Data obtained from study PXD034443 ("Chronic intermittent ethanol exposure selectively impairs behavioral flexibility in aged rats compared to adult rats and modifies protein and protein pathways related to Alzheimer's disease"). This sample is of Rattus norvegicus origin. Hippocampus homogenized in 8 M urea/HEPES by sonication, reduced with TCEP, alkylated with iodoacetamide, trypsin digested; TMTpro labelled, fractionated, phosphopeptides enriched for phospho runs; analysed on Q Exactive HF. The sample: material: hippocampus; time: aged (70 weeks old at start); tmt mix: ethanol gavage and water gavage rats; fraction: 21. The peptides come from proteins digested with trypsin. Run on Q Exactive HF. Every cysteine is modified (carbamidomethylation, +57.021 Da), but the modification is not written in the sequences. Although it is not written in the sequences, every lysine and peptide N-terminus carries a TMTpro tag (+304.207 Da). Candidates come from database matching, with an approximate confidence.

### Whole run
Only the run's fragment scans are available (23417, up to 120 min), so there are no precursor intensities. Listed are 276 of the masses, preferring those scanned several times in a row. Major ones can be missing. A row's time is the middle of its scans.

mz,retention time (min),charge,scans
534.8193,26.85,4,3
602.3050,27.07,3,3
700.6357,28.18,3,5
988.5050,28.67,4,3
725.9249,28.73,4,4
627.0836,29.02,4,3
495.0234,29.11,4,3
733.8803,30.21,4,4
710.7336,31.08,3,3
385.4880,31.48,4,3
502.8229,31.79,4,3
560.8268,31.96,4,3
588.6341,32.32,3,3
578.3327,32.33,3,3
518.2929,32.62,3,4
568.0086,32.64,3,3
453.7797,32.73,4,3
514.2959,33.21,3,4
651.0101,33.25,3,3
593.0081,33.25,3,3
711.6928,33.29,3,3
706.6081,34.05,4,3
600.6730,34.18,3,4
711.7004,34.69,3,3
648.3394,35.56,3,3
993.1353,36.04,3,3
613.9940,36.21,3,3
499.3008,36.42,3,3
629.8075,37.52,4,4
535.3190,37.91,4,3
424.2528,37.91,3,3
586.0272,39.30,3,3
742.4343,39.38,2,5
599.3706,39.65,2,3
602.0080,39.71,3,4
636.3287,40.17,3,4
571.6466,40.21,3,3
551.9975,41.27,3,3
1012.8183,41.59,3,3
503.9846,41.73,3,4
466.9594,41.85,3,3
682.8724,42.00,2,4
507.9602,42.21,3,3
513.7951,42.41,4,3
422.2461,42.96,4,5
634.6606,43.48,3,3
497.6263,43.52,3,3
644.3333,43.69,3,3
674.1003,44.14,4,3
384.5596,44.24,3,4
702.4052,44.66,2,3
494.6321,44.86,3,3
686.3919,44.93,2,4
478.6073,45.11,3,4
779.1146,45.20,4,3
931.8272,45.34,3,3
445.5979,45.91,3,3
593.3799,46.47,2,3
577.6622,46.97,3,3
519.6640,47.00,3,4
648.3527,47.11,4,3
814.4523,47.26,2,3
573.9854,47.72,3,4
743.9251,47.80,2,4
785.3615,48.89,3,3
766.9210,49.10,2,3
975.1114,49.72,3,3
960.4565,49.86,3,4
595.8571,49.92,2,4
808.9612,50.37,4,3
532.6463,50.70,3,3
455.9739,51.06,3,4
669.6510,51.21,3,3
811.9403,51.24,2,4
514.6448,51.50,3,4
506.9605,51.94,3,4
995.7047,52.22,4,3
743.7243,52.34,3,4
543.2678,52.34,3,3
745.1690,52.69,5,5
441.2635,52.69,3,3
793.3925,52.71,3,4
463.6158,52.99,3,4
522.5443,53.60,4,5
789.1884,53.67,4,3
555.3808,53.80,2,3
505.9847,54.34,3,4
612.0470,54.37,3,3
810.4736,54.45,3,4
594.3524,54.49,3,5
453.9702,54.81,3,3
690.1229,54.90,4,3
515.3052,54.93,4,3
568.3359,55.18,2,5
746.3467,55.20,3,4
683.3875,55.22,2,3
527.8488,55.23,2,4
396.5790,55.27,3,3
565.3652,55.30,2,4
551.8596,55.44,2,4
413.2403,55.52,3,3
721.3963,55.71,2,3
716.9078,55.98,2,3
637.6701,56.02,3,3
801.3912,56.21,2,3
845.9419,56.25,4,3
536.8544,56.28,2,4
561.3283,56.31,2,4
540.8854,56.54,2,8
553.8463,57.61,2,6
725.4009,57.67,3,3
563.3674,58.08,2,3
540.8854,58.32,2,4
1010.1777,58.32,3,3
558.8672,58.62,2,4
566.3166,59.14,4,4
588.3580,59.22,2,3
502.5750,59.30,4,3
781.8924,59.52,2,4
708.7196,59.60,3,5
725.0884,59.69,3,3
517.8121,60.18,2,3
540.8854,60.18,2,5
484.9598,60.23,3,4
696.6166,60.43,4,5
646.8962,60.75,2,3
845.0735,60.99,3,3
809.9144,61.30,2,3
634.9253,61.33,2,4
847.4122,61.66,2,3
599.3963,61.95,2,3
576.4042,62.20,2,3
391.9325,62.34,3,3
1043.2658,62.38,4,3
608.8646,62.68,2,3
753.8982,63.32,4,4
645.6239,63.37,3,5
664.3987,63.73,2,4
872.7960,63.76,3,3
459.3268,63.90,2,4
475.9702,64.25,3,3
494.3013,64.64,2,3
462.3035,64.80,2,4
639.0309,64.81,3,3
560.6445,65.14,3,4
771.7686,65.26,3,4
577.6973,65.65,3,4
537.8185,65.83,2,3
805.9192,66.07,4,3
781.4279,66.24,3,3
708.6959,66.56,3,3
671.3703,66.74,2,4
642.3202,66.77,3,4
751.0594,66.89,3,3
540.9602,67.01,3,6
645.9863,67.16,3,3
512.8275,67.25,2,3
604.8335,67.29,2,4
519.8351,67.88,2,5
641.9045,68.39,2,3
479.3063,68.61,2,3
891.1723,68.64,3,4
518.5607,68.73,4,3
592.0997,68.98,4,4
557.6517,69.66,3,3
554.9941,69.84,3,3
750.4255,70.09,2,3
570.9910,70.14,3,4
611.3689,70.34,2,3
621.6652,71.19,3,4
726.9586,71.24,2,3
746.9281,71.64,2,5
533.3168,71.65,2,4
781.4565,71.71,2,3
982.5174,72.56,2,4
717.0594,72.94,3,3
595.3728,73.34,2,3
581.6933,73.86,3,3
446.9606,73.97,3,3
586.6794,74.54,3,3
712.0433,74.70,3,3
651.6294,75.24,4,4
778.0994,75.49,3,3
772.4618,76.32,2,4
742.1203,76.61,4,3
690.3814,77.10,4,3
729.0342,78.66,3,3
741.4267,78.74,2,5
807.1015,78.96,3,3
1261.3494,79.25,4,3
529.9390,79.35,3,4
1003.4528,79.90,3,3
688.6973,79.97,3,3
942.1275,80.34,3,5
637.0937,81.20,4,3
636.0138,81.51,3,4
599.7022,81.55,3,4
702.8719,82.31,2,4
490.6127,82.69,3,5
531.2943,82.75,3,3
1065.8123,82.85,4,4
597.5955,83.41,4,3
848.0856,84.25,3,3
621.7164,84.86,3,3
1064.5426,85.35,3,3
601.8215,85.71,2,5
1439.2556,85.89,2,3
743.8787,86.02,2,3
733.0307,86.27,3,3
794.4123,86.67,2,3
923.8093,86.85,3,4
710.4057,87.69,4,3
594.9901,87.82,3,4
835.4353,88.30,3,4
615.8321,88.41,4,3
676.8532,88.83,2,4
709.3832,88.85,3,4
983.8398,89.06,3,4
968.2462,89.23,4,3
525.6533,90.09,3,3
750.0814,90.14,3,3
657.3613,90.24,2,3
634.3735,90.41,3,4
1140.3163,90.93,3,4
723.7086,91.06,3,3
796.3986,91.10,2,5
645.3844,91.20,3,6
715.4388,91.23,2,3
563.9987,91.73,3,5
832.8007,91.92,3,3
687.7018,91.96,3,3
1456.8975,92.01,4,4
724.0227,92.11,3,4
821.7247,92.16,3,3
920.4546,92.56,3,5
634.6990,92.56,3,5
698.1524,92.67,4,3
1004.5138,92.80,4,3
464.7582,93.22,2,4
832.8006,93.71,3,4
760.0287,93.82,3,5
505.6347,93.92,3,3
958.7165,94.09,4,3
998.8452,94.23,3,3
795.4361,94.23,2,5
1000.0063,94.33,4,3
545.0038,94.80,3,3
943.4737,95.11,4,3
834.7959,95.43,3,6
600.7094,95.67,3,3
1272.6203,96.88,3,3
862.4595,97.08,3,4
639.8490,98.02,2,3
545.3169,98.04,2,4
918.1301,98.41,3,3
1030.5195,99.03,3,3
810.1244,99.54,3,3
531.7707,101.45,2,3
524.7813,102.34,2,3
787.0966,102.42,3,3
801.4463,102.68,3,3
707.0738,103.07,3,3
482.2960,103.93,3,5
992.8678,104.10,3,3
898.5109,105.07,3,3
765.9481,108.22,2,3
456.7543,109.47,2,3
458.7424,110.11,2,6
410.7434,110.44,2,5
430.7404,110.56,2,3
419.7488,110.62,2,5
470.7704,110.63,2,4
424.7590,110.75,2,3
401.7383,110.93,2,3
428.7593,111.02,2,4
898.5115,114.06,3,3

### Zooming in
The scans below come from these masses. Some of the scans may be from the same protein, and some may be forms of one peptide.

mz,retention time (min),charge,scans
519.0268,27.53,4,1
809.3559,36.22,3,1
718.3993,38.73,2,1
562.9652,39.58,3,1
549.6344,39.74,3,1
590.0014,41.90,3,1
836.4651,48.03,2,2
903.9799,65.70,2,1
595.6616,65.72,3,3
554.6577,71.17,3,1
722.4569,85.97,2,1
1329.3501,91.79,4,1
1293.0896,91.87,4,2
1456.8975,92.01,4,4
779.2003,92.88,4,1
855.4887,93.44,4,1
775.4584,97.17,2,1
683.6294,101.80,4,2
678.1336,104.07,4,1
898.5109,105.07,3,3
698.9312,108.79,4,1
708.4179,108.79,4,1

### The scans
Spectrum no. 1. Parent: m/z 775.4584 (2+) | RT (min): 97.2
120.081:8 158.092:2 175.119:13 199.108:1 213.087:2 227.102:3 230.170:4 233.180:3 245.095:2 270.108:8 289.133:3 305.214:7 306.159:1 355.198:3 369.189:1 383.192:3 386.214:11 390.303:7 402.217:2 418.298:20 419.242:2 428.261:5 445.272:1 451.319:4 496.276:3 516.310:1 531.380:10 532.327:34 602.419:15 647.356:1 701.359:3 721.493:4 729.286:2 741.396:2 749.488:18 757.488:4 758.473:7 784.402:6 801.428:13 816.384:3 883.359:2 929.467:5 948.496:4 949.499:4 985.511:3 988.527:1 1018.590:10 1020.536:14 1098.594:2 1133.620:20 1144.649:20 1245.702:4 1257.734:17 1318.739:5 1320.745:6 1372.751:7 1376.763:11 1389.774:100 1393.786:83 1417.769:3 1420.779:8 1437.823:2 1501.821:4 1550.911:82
Fragment matches: y1 +R = 175.119; y2 +M = 306.159; y3 +L = 419.242; y4 +I = 532.327; y5 +D = 647.356; y7 +PG = 801.428; y8 +F = 948.496; b1 +L = 418.298; b2 +I = 531.380; b3 +A = 602.419; b4 +F = 749.488; b7 +PGD = 1018.590; y1-NH3 = 158.092; y2-NH3 = 289.133; y3-NH3 = 402.217; y7-NH3 = 784.402; a1 = 390.303; a4 = 721.493; internal PGD = 270.108; internal PGDI = 383.192; internal PGDIL = 496.276; imm(F) = 120.081; whole tag = 305.214
Candidate sequences:
  LIAFPGDILMR, probability 99%
Protein: Excitatory amino acid transporter 2 (Slc1a2, P31596)

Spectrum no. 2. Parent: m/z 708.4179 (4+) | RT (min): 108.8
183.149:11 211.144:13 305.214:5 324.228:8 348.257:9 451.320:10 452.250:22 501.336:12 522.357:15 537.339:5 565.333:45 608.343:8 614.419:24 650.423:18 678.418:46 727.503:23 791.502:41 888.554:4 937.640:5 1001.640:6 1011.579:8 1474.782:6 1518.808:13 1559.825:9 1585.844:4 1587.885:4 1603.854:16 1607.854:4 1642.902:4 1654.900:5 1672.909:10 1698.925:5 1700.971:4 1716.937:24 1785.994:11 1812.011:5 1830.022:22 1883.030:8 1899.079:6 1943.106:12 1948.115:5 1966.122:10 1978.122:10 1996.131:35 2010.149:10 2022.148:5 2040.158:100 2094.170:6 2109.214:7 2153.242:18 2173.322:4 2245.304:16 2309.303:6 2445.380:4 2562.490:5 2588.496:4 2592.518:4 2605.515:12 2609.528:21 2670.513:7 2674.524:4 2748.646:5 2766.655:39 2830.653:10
Fragment matches: y1 +K = 451.320; y2 +A = 522.357; y13 = 1603.854; y14 +I = 1716.937; y15 +I = 1830.022; y16 +L = 1943.106; y17 +P = 2040.158; y18 +L = 2153.242; b1 +M[+15.9949] = 452.250; b2 +L = 565.333; b3 +I = 678.418; b4 +L = 791.502; b5 +P = 888.554; b6 +L = 1001.640; b19 = 2309.303; y13-H2O = 1585.844; y14-H2O = 1698.925; y15-H2O = 1812.011; y17-H2O = 2022.148; y17-H2O 2+ = 1011.579; b2-CH4SO = 501.336; b3-CH4SO = 614.419; b4-CH4SO = 727.503; b6-CH4SO = 937.640; b19-CH4SO = 2245.304; a2 = 537.339; a3 = 650.423; p = 2830.653; internal LP-CO = 183.149; internal LP = 211.144; internal ILP = 324.228; whole tag = 305.214
Candidate sequences:
  M[+15.9949]LILPLIISSLITGLSGLDAK + a calcium ion in place of two protons (+37.947 Da) (site open), probability 90%
Protein: Excitatory amino acid transporter 2 (Slc1a2, P31596)

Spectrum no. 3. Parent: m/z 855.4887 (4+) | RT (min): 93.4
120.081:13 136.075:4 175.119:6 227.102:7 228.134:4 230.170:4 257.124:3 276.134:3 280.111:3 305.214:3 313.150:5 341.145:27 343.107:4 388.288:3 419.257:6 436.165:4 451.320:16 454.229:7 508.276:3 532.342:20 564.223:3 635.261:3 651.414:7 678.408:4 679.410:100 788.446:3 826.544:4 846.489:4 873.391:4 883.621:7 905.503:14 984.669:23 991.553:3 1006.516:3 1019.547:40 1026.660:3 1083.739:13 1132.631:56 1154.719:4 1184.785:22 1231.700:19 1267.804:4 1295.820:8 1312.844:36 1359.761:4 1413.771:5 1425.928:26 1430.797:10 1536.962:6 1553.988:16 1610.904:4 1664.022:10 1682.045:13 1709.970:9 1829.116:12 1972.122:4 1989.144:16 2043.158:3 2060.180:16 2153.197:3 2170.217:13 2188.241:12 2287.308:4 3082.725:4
Fragment matches: y1 +K = 451.320; y2 +K = 883.621; y3 +T = 984.669; y4 +V = 1083.739; y5 +T = 1184.785; y6 +Q = 1312.844; y7 +I = 1425.928; y8 +Q = 1553.988; y9 +Q = 1682.045; y10 +F = 1829.116; y11 +C = 1989.144; y12 +A = 2060.180; y13 +Q = 2188.241; y14 +V = 2287.308; b1 +N = 419.257; b2 +L = 532.342; b3 +F = 679.410; b5 +PE = 905.503; b6 +N = 1019.547; b7 +L = 1132.631; b8 +V = 1231.700; b9 +Q = 1359.761; b10 +A = 1430.797; y6-NH3 = 1295.820; y8-NH3 = 1536.962; y9-H2O = 1664.022; y11-NH3 = 1972.122; y12-NH3 = 2043.158; y13-H2O = 2170.217; b10-NH3 = 1413.771; a3 = 651.414; a6 = 991.553; p 2+ = 1709.970; internal PE = 227.102; internal NL = 228.134; internal QQ = 257.124; internal FQ = 276.134; internal PEN = 341.145; internal CFQ = 436.165; internal PENL = 454.229; internal CFQQ = 564.223; imm(F) = 120.081; whole tag = 305.214
Candidate sequences:
  NLFPENLVQACFQQIQTVTKK, probability 99%
Protein: Excitatory amino acid transporter 2 (Slc1a2, P31596)

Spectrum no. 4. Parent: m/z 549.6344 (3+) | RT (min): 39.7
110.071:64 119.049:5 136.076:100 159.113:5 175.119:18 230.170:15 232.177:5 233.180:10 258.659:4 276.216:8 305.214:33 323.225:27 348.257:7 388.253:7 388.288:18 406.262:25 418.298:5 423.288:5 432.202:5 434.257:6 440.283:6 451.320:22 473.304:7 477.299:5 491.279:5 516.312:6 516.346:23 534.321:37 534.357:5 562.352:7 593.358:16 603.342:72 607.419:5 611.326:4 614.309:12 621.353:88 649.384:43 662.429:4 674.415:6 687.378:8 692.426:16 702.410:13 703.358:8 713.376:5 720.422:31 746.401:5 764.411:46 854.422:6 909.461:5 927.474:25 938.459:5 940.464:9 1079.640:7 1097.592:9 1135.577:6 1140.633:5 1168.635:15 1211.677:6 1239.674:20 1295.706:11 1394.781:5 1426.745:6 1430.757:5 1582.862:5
Fragment matches: y1 +K = 451.320; y2 +T[-18.0106] = 534.357; y3 +D = 649.384; y4 +D = 764.411; y5 +Y = 927.474; b1 +T = 406.262; b2 +Q = 534.321; b3 +S = 621.353; b4 +V = 720.422; y2-H2O = 516.346; y4-H2O = 746.401; y5-H2O = 909.461; b2-H2O = 516.312; b3-H2O = 603.342; b4-H2O = 702.410; a3 = 593.358; a4 = 692.426; imm(Y) = 136.076; whole tag = 305.214
Candidate sequences:
  TQSVYDDT[-18.0106]K, probability 85%
Protein: Excitatory amino acid transporter 2 (Slc1a2, P31596)

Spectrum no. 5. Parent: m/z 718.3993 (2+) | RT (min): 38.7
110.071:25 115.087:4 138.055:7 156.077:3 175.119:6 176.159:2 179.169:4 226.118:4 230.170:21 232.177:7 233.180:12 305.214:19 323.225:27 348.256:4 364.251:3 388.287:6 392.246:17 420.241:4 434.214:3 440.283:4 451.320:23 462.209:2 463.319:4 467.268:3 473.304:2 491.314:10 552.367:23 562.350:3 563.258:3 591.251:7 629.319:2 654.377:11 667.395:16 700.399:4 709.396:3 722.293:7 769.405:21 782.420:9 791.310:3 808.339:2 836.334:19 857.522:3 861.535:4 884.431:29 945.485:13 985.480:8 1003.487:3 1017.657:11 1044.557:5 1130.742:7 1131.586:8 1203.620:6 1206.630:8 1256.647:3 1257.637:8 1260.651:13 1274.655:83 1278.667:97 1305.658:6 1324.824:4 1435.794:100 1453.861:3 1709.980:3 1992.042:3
Fragment matches: y1 +K = 451.320; y2 +T = 552.367; y3 +D = 667.395; y4 +D = 782.420; y5 +Y = 945.485; y6 +V = 1044.557; b1 +S = 392.246; b2 +V = 491.314; b3 +Y = 654.377; b4 +D = 769.405; b5 +D = 884.431; b6 +T = 985.480; b2-H2O = 473.304; a1 = 364.251; a2 = 463.319; p-H2O 2+ = 709.396; p = 1435.794; whole tag = 305.214
Candidate sequences:
  SVYDDTK, probability 99%
Protein: Excitatory amino acid transporter 2 (Slc1a2, P31596)

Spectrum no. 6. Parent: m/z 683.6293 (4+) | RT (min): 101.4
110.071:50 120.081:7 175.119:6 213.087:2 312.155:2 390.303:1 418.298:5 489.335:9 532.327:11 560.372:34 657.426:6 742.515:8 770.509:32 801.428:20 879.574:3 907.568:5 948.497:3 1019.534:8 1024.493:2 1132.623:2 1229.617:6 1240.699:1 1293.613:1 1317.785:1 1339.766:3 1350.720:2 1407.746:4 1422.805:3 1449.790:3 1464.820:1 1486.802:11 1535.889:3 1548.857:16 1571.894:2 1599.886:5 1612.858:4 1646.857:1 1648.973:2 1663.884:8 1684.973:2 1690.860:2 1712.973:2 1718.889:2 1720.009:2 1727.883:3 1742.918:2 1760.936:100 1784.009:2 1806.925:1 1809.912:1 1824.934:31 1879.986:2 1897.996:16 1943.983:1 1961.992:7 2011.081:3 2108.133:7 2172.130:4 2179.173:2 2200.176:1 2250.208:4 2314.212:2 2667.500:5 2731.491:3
Against scan 1, this peptide measures about 1181.59 Da heavier. Shared peaks include scan 1's b1, y1, y4, y7 and y8. Shifted by that mass: that scan's b2 to 1712.973 (b13 here), b3 to 1784.009 (b14 here), b7 to 2200.176 (b18 here).
Fragment matches: y1 +R = 175.119; y4 +ILM = 532.327; y7 +PGD = 801.428; y8 +F = 948.497; y9 +A = 1019.534; y10 +I = 1132.623; y15 = 1727.883; y16 +P = 1824.934; y17 +H = 1961.992; y19 +PI = 2172.130; y21 +AA = 2314.212; b1 +L = 418.298; b2 +A = 489.335; b3 +A = 560.372; b4 +P = 657.426; b5 +I = 770.509; b6 +H = 907.568; b9 +PD[+21.9819]V = 1240.699; b10 +V = 1339.766; b11 +M[+15.9949] = 1486.802; b12 +L = 1599.886; b13 +I = 1712.973; b14 +A = 1784.009; b18 = 2200.176; y15-CH4SO = 1663.884; y16-CH4SO = 1760.936; y16-H2O = 1806.925; y17-CH4SO = 1897.996; y17-H2O = 1943.983; y18-CH4SO = 2011.081; y19-CH4SO = 2108.133; y20-CH4SO = 2179.173; y21-CH4SO = 2250.208; b11-CH4SO = 1422.805; b12-CH4SO = 1535.889; b13-CH4SO = 1648.973; b14-CH4SO = 1720.009; a1 = 390.303; a5 = 742.515; a6 = 879.574; a12 = 1571.894; a13 = 1684.973; p = 2731.491; imm(H) = 110.071; imm(F) = 120.081
Candidate sequences:
  LAAPIHPDVVM[+15.9949]LIAFPGDILMR + a sodium ion in place of a proton (+21.982 Da) (site open), probability 90%
Protein: Excitatory amino acid transporter 2 (Slc1a2, P31596)

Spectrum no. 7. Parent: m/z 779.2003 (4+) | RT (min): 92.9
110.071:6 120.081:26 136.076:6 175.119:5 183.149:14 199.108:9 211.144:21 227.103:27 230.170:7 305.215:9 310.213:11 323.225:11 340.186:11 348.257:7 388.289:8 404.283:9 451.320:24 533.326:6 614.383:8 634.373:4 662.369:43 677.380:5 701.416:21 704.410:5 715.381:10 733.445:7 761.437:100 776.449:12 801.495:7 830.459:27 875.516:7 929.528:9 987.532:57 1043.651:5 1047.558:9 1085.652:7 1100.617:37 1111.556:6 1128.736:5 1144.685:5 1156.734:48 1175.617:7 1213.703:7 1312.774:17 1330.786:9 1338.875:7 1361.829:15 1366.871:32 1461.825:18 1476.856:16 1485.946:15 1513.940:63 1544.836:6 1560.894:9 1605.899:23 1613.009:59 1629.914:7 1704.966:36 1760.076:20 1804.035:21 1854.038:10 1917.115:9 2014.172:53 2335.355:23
Fragment matches: y1 +K = 451.320; y2 +Y = 614.383; y3 +S = 701.416; y4 +E = 830.459; y5 +V = 929.528; y6 +K = 1361.829; y7 +D = 1476.856; y8 +E = 1605.899; y9 +V = 1704.966; y10 +V = 1804.035; y11 +L = 1917.115; y12 +P = 2014.172; b1 +V = 404.283; b2 +E = 533.326; b3 +E = 662.369; b4 +V = 761.437; b6 +PE = 987.532; b7 +L = 1100.617; y15-H2O = 2335.355; a3 = 634.373; a4 = 733.445; internal LP-CO = 183.149; internal PE-CO = 199.108; internal LP = 211.144; internal PE = 227.103; internal PLV = 310.213; internal PEL = 340.186; internal EDK = 677.380; internal VEDK = 776.449; imm(Y) = 136.076; whole tag = 305.215
Candidate sequences:
  VEEVPELPLVVEDKVESYK, probability 99%
Protein: Large ribosomal subunit protein uL4 (Rpl4, P50878)

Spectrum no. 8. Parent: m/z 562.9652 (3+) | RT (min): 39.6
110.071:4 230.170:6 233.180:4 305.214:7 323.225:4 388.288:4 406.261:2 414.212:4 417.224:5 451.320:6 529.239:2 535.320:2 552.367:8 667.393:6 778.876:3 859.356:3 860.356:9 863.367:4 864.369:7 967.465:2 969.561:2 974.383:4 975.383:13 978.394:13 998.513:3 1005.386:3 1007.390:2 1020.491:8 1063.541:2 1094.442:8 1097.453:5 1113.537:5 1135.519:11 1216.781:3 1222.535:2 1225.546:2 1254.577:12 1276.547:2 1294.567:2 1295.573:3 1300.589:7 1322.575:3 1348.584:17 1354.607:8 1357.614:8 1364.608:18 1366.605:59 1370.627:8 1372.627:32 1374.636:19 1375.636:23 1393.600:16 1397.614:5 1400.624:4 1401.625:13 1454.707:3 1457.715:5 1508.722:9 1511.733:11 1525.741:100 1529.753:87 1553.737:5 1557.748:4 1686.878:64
Fragment matches: y1 +K = 451.320; y2 +T = 552.367; y5 +YDD[+21.9819] = 967.465; b1 +T = 406.261; b6 = 998.513; b7 +D[+21.9819] = 1135.519; p = 1686.878; whole tag = 305.214
Candidate sequences:
  TQSVYDDTK with a sodium ion in place of a proton (+21.982 Da); the site is not settled, probability 40%
Protein: Excitatory amino acid transporter 2 (Slc1a2, P31596), if the peptide is right

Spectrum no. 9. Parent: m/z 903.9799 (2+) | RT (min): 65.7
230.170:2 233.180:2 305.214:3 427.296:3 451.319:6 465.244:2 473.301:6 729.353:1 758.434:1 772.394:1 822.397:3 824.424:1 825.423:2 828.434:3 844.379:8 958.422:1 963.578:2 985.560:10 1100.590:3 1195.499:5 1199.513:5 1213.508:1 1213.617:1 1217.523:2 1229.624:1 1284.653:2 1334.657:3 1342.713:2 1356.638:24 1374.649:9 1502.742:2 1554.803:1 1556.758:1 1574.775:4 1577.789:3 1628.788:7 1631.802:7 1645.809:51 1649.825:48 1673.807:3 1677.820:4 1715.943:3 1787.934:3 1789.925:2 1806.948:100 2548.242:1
Fragment matches: y1 +K = 451.319; y6 = 963.578; y7 +D[+21.9819] = 1100.590; y8 +E = 1229.624; y9 +L = 1342.713; b1 +C = 465.244; b4 +LED[+21.9819] = 844.379; b5 +N = 958.422; b9 = 1356.638; p = 1806.948; whole tag = 305.214
Candidate sequences:
  CLEDNLGIDK and a sodium ion in place of a proton (+21.982 Da), position not fixed by the fragments, probability 40%
Protein: Excitatory amino acid transporter 2 (Slc1a2, P31596), if the peptide is right

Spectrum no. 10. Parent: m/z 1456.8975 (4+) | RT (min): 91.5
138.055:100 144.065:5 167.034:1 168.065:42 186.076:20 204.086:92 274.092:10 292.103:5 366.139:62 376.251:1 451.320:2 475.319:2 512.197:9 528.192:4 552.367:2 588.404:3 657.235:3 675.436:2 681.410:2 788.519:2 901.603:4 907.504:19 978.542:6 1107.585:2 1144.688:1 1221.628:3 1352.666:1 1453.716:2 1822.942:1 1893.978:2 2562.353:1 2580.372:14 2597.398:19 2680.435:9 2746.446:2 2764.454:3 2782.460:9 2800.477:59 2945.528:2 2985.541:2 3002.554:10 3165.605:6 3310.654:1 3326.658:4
Fragment matches: y1 +K = 451.320; y2 +T = 552.367; y3 +E = 681.410; y5 +PE = 907.504; y6 +A = 978.542; y7 +E = 1107.585; y8 +N = 1221.628; y9 +M = 1352.666; y10 +T = 1453.716; b1 +A = 376.251; b2 +V = 475.319; b3 +I = 588.404; b4 +S = 675.436; b5 +L = 788.519; b6 +L = 901.603; b8 +NE = 1144.688; HexNAc fragment = 138.055; HexNAc fragment = 144.065; HexNAc-2H2O = 168.065; HexNAc-H2O = 186.076; HexNAc = 204.086; NeuAc-H2O = 274.092; NeuAc = 292.103; HexHexNAc = 366.139; HexHexNAcFuc = 512.197; Hex2HexNAc = 528.192; HexHexNAcNeuAc = 657.235; Y0 = 2597.398; Y1 = 2800.477; Y3 = 3165.605
Candidate sequences:
  AVISLLNETMNEAPEETK, glycosylated (about 3227 Da of glycan, composition uncertain), probability 90%
Protein: Excitatory amino acid transporter 2 (Slc1a2, P31596)

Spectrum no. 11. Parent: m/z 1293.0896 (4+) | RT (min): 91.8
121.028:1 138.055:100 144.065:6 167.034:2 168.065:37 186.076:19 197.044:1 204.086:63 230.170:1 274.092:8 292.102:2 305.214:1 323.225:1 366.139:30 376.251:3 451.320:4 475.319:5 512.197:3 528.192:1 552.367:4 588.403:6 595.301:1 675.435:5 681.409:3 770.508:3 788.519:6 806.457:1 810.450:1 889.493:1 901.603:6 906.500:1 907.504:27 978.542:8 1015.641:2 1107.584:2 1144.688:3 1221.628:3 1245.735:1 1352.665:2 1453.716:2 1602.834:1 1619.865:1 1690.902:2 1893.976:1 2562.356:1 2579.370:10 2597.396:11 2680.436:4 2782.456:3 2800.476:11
Fragment matches: y1 +K = 451.320; y2 +T = 552.367; y3 +E = 681.409; y4 +E = 810.450; y5 +P = 907.504; y6 +A = 978.542; y7 +E = 1107.584; y8 +N = 1221.628; y9 +M = 1352.665; y10 +T = 1453.716; b1 +A = 376.251; b2 +V = 475.319; b3 +I = 588.403; b4 +S = 675.435; b5 +L = 788.519; b6 +L = 901.603; b7 +N = 1015.641; b8 +E = 1144.688; b9 +T = 1245.735; b12 +MNE = 1619.865; b13 +A = 1690.902; y5-H2O = 889.493; b5-H2O = 770.508; b12-NH3 = 1602.834; HexNAc fragment = 138.055; HexNAc fragment = 144.065; HexNAc-2H2O = 168.065; HexNAc-H2O = 186.076; HexNAc = 204.086; NeuAc-H2O = 274.092; NeuAc = 292.102; HexHexNAc = 366.139; HexHexNAcFuc = 512.197; Hex2HexNAc = 528.192; Y0 = 2597.396; Y1 = 2800.476; whole tag = 305.214
Candidate sequences:
  AVISLLNETMNEAPEETK plus an N-glycan near 2571 Da; its composition is open, taking the precursor as the M+1 isotope peak, probability 90%
Protein: Excitatory amino acid transporter 2 (Slc1a2, P31596)

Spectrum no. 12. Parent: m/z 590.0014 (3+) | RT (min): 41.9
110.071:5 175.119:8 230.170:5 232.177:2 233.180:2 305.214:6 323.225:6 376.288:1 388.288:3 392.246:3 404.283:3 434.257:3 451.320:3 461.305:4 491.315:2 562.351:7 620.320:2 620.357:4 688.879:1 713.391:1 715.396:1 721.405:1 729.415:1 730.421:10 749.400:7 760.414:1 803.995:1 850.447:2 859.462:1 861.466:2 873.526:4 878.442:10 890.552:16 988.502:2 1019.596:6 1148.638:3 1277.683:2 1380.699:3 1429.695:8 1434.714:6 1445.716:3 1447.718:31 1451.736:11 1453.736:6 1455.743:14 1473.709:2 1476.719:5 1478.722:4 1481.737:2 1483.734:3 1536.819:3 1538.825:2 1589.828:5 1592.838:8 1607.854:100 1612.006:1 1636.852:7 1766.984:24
Fragment matches: y1 +R = 175.119; y4 +PWK = 890.552; y5 +E = 1019.596; y6 +E = 1148.638; y7 +E = 1277.683; y8 2+ +V = 688.879; b1 +S = 392.246; b2 +V = 491.315; b3 +E = 620.357; b4 +E = 749.400; b5 +E = 878.442; y4-NH3 = 873.526; a4 = 721.405; a5 = 850.447; whole tag = 305.214
Candidate sequences:
  SVEEEPWKR, probability 99%
Protein: Excitatory amino acid transporter 2 (Slc1a2, P31596)

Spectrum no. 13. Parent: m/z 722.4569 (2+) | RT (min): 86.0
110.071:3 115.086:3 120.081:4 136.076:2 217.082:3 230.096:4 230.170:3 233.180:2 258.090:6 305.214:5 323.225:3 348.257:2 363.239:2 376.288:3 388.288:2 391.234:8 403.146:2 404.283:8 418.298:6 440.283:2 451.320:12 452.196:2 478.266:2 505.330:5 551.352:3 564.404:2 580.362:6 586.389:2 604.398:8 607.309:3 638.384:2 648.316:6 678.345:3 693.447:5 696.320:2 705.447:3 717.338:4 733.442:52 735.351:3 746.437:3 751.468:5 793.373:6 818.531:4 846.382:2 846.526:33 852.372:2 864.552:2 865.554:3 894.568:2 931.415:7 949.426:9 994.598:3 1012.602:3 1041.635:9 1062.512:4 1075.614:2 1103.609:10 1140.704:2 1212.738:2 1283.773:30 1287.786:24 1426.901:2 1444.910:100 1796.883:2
Fragment matches: y1 +K = 451.320; y2 +E = 580.362; y3 +L = 693.447; b1 +V = 404.283; b2 +F = 551.352; b3 +S = 638.384; b4 +L = 751.468; b5 +L = 864.552; a1 = 376.288; imm(F) = 120.081; whole tag = 305.214
Candidate sequences:
  VFSLLEK, probability 99%
Protein: WD repeat-containing protein 19 (Wdr19, F1LV01)

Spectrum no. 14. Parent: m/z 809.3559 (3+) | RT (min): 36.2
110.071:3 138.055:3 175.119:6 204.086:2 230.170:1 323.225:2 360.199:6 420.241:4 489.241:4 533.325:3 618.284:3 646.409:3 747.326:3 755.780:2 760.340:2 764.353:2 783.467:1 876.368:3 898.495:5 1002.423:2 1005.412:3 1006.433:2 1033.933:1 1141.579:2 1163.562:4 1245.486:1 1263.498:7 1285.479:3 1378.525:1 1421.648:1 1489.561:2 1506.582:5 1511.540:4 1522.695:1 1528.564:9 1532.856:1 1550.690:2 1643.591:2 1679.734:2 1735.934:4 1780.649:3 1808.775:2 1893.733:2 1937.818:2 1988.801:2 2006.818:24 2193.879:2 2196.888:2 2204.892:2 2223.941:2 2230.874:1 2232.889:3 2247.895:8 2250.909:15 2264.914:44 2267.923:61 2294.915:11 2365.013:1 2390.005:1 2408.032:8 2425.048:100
Fragment matches: y1 +R = 175.119; y3 +GQ = 360.199; y4 +E = 489.241; y5 +E = 618.284; y6 +E = 747.326; y7 +E = 876.368; y8 +E = 1005.412; y10 +EE[+21.9819] = 1285.479; y12 +QD = 1528.564; y13 +D = 1643.591; y14 +H = 1780.649; y15 +I = 1893.733; y16 +L = 2006.818; b1 +D = 420.241; b2 +L = 533.325; b3 +I = 646.409; b4 +H = 783.467; b5 +D = 898.495; b7 +QD = 1141.579; b9 +EE[+21.9819] = 1421.648; b10 +E = 1550.690; b11 +E = 1679.734; b12 +E = 1808.775; b13 +E = 1937.818; b14 2+ +E = 1033.933; y12-NH3 = 1511.540; y12-H2O 2+ = 755.780; y16-H2O = 1988.801; a10 = 1522.695; imm(H) = 110.071
Candidate sequences:
  DLIHDQDEEEEEEEGQR + a sodium ion in place of a proton (+21.982 Da) (site open), probability 90%
Protein: NSFL1 cofactor p47 (Nsfl1c, O35987)

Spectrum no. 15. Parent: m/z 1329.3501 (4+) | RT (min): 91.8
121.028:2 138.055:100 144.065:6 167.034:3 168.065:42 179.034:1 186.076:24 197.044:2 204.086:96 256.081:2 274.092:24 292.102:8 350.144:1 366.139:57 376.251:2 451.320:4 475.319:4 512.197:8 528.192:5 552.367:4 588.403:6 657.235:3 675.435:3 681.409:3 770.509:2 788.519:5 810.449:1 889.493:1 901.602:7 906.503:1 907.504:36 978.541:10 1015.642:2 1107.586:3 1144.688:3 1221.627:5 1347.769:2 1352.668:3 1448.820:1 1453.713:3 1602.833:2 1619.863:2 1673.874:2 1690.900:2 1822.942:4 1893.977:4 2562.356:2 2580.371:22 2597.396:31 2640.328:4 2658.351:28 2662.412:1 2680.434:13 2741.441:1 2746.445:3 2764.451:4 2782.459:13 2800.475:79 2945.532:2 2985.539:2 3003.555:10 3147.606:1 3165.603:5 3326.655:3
Fragment matches: y1 +K = 451.320; y2 +T = 552.367; y3 +E = 681.409; y4 +E = 810.449; y5 +P = 907.504; y6 +A = 978.541; y7 +E = 1107.586; y8 +N = 1221.627; y9 +M = 1352.668; y10 +T = 1453.713; b1 +A = 376.251; b2 +V = 475.319; b3 +I = 588.403; b4 +S = 675.435; b5 +L = 788.519; b6 +L = 901.602; b7 +N = 1015.642; b8 +E = 1144.688; b12 = 1619.863; b13 +A = 1690.900; y5-H2O = 889.493; b5-H2O = 770.509; b12-NH3 = 1602.833; b13-NH3 = 1673.874; HexNAc fragment = 138.055; HexNAc fragment = 144.065; HexNAc-2H2O = 168.065; HexNAc-H2O = 186.076; HexNAc = 204.086; NeuAc-H2O = 274.092; NeuAc = 292.102; HexHexNAc = 366.139; HexHexNAcFuc = 512.197; Hex2HexNAc = 528.192; HexHexNAcNeuAc = 657.235; Y0 = 2597.396; Y1 = 2800.475; Y2 = 3003.555; Y3 = 3165.603
Candidate sequences:
  AVISLLN[+2715.9626]ETMNEAPEETK isolated at M+1, probability 90%
Protein: Excitatory amino acid transporter 2 (Slc1a2, P31596)

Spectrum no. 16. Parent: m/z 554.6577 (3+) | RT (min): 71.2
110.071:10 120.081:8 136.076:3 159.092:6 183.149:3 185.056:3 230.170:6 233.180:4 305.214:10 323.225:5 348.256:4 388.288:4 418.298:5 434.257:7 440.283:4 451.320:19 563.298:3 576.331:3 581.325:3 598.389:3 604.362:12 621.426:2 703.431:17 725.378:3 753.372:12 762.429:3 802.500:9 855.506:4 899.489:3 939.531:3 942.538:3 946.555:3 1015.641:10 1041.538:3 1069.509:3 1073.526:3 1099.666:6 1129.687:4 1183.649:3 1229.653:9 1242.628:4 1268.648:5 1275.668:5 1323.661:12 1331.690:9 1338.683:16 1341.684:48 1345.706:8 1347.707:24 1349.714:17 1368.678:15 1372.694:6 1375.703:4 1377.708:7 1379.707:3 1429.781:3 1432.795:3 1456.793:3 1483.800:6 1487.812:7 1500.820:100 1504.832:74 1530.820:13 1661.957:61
Fragment matches: none
Candidate sequences: none found

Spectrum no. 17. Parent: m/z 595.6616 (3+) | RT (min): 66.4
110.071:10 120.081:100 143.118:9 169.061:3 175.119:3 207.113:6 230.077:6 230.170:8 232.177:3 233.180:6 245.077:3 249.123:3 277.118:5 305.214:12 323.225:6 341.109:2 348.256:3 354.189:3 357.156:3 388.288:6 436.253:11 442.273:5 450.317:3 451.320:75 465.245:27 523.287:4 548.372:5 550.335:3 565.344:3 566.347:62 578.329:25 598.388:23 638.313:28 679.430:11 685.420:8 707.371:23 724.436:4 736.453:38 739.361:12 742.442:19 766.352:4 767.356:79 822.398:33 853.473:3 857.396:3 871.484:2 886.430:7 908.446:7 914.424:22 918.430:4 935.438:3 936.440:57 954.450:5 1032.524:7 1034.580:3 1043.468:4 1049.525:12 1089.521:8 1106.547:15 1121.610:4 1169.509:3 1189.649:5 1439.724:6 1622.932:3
Fragment matches: y1 +K = 451.320; y2 +D = 566.347; y3 +I = 679.430; y4 +G = 736.453; b1 +C = 465.245; b2 +L = 578.329; b3 +E = 707.371; b4 +D = 822.398; b5 +N = 936.440; b6 +L = 1049.525; b7 +G = 1106.547; b5-H2O = 918.430; b7-NH3 = 1089.521; a2 = 550.335; a5 = 908.446; internal DN = 230.077; internal ED = 245.077; whole tag = 305.214
Candidate sequences:
  CLEDNLGIDK, probability 99%
Protein: Excitatory amino acid transporter 2 (Slc1a2, P31596)

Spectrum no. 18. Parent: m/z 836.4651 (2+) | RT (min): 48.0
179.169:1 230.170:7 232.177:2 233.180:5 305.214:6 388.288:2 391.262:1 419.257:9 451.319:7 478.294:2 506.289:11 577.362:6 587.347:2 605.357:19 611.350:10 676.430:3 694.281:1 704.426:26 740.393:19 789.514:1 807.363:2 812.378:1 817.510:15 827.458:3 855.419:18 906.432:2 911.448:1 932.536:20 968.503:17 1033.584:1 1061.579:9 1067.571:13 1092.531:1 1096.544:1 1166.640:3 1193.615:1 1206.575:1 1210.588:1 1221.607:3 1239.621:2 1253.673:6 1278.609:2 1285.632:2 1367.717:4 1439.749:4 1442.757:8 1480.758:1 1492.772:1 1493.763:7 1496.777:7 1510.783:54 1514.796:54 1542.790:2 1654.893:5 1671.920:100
Fragment matches: y1 +K = 451.319; y2 +C = 611.350; y3 +E = 740.393; y4 +D = 855.419; y5 +I = 968.503; y6 +V = 1067.571; y7 +V = 1166.640; y8 +S = 1253.673; b1 +N = 419.257; b2 +S = 506.289; b3 +V = 605.357; b4 +V = 704.426; b5 +I = 817.510; b6 +D = 932.536; b7 +E = 1061.579; b8 +C = 1221.607; b3-H2O = 587.347; a1 = 391.262; a2 = 478.294; a3 = 577.362; a4 = 676.430; a5 = 789.514; a7 = 1033.584; a8 = 1193.615; p-H2O 2+ = 827.458; p = 1671.920; whole tag = 305.214
Candidate sequences:
  NSVVIDECK, probability 99%
Protein: Excitatory amino acid transporter 2 (Slc1a2, P31596)

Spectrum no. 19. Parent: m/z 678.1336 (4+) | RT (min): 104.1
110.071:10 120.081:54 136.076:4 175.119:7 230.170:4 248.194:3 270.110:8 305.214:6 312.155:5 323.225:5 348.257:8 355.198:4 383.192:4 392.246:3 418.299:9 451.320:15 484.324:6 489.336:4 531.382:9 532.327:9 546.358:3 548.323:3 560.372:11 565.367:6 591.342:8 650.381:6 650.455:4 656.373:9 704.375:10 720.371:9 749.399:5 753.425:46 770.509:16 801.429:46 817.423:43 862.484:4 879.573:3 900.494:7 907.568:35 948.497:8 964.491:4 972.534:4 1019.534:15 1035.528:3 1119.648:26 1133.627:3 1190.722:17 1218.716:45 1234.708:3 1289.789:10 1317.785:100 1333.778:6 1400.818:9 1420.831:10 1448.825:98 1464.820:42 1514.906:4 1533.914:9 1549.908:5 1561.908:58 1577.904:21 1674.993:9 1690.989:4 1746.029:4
Compared with scan 6, this peptide measures about 21.98 Da lighter. The peaks in common include scan 6's b3, b5, b6, y1, y4, y7, y8 and y9. Shifted by that mass: scan 6's b9 to 1218.716, b10 to 1317.785, b11 to 1464.820, b12 to 1577.904, b13 to 1690.989.
Fragment matches: y1 +R = 175.119; y4 +ILM = 532.327; y6 +GD = 704.375; y7 +P = 801.429; y8 +F = 948.497; y9 +A = 1019.534; b1 +L = 418.299; b2 +A = 489.336; b3 +A = 560.372; b5 +PI = 770.509; b6 +H = 907.568; b8 +PD = 1119.648; b9 +V = 1218.716; b10 +V = 1317.785; b11 +M[+15.9949] = 1464.820; b12 +L = 1577.904; b13 +I = 1690.989; b11-CH4SO = 1400.818; a6 = 879.573; a9 = 1190.722; a10 = 1289.789; a12 = 1549.908; internal PGD = 270.110; internal PDV = 312.155; internal PGDI = 383.192; imm(H) = 110.071; imm(F) = 120.081; whole tag = 305.214
Candidate sequences:
  LAAPIHPDVVM[+15.9949]LIAFPGDILMR, probability 70%
  LAAPIHPDVVMLIAFPGDILM[+15.9949]R, probability 30%
The fragments leave the site open.
Protein: Excitatory amino acid transporter 2 (Slc1a2, P31596)

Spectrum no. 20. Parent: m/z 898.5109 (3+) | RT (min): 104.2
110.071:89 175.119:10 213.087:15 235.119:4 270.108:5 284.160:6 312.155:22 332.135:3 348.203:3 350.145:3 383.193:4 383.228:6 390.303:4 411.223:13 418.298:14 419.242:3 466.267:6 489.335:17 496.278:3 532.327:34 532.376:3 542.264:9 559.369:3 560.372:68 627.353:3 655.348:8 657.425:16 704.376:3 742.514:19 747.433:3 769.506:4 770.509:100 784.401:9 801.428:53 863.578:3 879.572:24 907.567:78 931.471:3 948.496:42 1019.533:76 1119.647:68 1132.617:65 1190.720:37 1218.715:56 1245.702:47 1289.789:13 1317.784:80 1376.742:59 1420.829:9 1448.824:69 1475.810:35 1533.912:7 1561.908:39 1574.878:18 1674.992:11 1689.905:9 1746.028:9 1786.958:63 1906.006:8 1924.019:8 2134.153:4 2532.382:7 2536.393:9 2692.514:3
Against scan 1, the neutral mass is about 1143.61 Da heavier. Shared peaks include scan 1's b1, y1, y3, y4, y7 and y8. Moved by the same mass: scan 1's b2 to 1674.992 (b13 here), b3 to 1746.028 (b14 here).
Fragment matches: y1 +R = 175.119; y3 +LM = 419.242; y4 +I = 532.327; y6 +GD = 704.376; y7 +P = 801.428; y8 +F = 948.496; y9 +A = 1019.533; y10 +I = 1132.617; y11 +L = 1245.702; y12 +M = 1376.742; y13 +V = 1475.810; y14 +V = 1574.878; y15 +D = 1689.905; y16 +P = 1786.958; y17 +H = 1924.019; y19 +PI = 2134.153; b1 +L = 418.298; b2 +A = 489.335; b3 +A = 560.372; b4 +P = 657.425; b5 +I = 770.509; b6 +H = 907.567; b8 +PD = 1119.647; b9 +V = 1218.715; b10 +V = 1317.784; b11 +M = 1448.824; b12 +L = 1561.908; b13 +I = 1674.992; b14 +A = 1746.028; y7-NH3 = 784.401; y8-NH3 = 931.471; y17-H2O = 1906.006; a1 = 390.303; a3 = 532.376; a5 = 742.514; a6 = 879.572; a9 = 1190.720; a10 = 1289.789; a11 = 1420.829; a12 = 1533.912; internal PD = 213.087; internal HP = 235.119; internal PGD = 270.108; internal PDV = 312.155; internal PIH = 348.203; internal HPD = 350.145; internal PGDI = 383.193; internal PDVV = 411.223; internal PGDIL = 496.278; internal PDVVM = 542.264; internal PDVVML = 655.348; imm(H) = 110.071
Candidate sequences:
  LAAPIHPDVVMLIAFPGDILMR, probability 99%
Protein: Excitatory amino acid transporter 2 (Slc1a2, P31596)

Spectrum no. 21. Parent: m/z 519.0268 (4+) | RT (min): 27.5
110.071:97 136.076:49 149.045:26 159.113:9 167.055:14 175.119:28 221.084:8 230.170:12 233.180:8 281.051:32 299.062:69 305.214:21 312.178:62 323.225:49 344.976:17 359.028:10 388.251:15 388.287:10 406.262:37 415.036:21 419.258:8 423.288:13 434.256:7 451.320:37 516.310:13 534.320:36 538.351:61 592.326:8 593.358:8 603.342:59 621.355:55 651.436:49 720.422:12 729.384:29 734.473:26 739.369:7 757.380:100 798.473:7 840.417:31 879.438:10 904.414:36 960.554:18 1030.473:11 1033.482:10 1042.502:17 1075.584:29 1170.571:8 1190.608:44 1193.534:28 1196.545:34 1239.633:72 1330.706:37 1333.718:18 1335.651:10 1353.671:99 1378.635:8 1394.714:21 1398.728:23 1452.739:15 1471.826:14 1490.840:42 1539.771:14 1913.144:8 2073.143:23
Compared with scan 4, the neutral mass is about 426.20 Da heavier. Recurring here: scan 4's b1, b2, b3 and b4. Shifted by that mass: scan 4's y2 to 960.554 (y5 here), y3 to 1075.584 (y6 here), y4 to 1190.608 (y7 here), y5 to 1353.671 (y8 here).
Fragment matches: y1 +R = 175.119; y2 +H = 312.178; y5 +TKN[+0.9840] = 960.554; y6 +D = 1075.584; y7 +D = 1190.608; y8 +Y = 1353.671; y9 +V = 1452.739; y10 +S = 1539.771; b1 +T = 406.262; b2 +Q = 534.320; b3 +S = 621.355; b4 +V = 720.422; y8-H2O = 1335.651; b2-H2O = 516.310; b3-H2O = 603.342; a3 = 593.358; imm(H) = 110.071; imm(Y) = 136.076; whole tag = 305.214
Candidate sequences:
  TQSVYDDTKN[+0.9840]HR, probability 98%
Protein: Excitatory amino acid transporter 2 (Slc1a2, P31596)

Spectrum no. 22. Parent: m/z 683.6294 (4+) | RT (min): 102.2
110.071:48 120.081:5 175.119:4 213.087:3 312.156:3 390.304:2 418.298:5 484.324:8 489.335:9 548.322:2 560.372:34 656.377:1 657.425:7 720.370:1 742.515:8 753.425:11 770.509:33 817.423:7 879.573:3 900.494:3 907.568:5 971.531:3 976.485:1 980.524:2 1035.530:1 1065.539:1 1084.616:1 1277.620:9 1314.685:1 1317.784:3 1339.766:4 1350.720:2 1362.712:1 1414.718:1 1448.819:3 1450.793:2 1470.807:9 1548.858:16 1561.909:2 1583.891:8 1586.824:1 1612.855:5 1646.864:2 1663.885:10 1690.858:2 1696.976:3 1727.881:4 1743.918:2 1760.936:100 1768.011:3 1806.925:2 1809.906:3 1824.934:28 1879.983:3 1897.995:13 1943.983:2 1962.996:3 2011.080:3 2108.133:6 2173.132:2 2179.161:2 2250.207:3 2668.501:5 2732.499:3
Fragment matches: none
Candidate sequences: no reliable match

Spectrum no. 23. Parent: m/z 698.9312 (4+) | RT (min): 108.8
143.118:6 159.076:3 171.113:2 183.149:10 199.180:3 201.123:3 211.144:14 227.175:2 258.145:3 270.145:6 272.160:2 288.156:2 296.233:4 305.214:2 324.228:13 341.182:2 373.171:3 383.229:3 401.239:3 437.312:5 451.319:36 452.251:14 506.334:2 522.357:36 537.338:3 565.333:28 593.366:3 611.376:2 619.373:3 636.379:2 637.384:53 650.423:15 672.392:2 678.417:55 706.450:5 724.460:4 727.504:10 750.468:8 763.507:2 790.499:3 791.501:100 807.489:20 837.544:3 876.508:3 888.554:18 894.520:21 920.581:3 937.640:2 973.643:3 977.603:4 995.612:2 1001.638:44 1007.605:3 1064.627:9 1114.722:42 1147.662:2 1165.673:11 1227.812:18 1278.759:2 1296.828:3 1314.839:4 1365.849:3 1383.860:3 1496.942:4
Compared with scan 2, the neutral mass is about 37.95 Da lighter. The peaks in common include that scan's b1, b2, b3, b4, b5, b6, y1 and y2.
Fragment matches: y1 +K = 451.319; y2 +A = 522.357; y3 +D = 637.384; y4 +L = 750.468; y5 +G = 807.489; y6 +S = 894.520; y7 +L = 1007.605; y8 +G = 1064.627; y9 +T = 1165.673; y10 +I = 1278.759; b1 +M[+15.9949] = 452.251; b2 +L = 565.333; b3 +I = 678.417; b4 +L = 791.501; b5 +P = 888.554; b6 +L = 1001.638; b7 +I = 1114.722; b8 +I = 1227.812; b9 +S = 1314.839; y3-H2O = 619.373; y6-H2O = 876.508; y9-H2O = 1147.662; b4-CH4SO = 727.504; b6-CH4SO = 937.640; b9-H2O = 1296.828; b10-H2O = 1383.860; b11-H2O = 1496.942; a2 = 537.338; a3 = 650.423; a4 = 763.507; a6 = 973.643; internal GL-CO = 143.118; internal TG = 159.076; internal GL = 171.113; internal LP-CO = 183.149; internal LI-CO = 199.180; internal IS = 201.123; internal LP = 211.144; internal LI = 227.175; internal GLS = 258.145; internal ISS-H2O = 270.145; internal ITG = 272.160; internal ISS = 288.156; internal ILP = 324.228; internal SGLD = 373.171; internal IISS = 401.239; internal LILP = 437.312; internal PLIISS = 611.376; whole tag = 305.214
Candidate sequences:
  M[+15.9949]LILPLIISSLITGLSGLDAK, probability 99%
Protein: Excitatory amino acid transporter 2 (Slc1a2, P31596)

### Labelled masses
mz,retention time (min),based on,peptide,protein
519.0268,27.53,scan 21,TQSVYDDTKN[+0.9840]HR,Slc1a2
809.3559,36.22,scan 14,DLIHDQDEEEEEEEGQR with a sodium ion in place of a proton (+21.982 Da) (unlocalised),Nsfl1c
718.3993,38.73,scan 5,SVYDDTK,Slc1a2
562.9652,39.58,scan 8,TQSVYDDTK with a sodium ion in place of a proton (+21.982 Da) (unlocalised) (only a guess),"Slc1a2, if the peptide is right"
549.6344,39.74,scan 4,TQSVYDDT[-18.0106]K,Slc1a2
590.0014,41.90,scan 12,SVEEEPWKR,Slc1a2
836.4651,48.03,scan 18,NSVVIDECK,Slc1a2
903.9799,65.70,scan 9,CLEDNLGIDK with a sodium ion in place of a proton (+21.982 Da); the site is not settled (only a guess),"Slc1a2, if the peptide is right"
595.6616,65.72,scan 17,CLEDNLGIDK,Slc1a2
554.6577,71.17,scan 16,no label,-
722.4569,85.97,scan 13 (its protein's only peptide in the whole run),VFSLLEK,Wdr19 (rests on one peptide)
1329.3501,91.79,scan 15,AVISLLN[+2715.9626]ETMNEAPEETK isolated at M+1,Slc1a2
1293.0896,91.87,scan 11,"AVISLLNETMNEAPEETK carrying about 2571 Da of N-glycan of unsettled composition, taking the precursor as the M+1 isotope peak",Slc1a2
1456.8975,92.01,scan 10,AVISLLNETMNEAPEETK plus an N-glycan near 3227 Da; its composition is open,Slc1a2
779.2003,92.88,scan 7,VEEVPELPLVVEDKVESYK,Rpl4
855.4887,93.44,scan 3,NLFPENLVQACFQQIQTVTKK,Slc1a2
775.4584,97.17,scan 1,LIAFPGDILMR,Slc1a2
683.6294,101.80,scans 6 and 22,LAAPIHPDVVM[+15.9949]LIAFPGDILMR + a sodium ion in place of a proton (+21.982 Da) (site open),Slc1a2
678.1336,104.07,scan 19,LAAPIHPDVVM[+15.9949]LIAFPGDILMR (site uncertain),Slc1a2
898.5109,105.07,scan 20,LAAPIHPDVVMLIAFPGDILMR,Slc1a2
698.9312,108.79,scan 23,M[+15.9949]LILPLIISSLITGLSGLDAK,Slc1a2
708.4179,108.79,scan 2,M[+15.9949]LILPLIISSLITGLSGLDAK + a calcium ion in place of two protons (+37.947 Da) (site open),Slc1a2

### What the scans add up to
- Scans 1, 2, 3, 4, 5, 6, 10, 11, 12, 15, 17, 18, 19, 20, 21 and 23: 11 peptides of Excitatory amino acid transporter 2 (Slc1a2, P31596). These scans cover residues 66-87, 91-111, 174-194, 209-226, 373-382, 518-529, 542-550 and 563-571 of its 573 residues. Scans 8 and 9 may belong here too.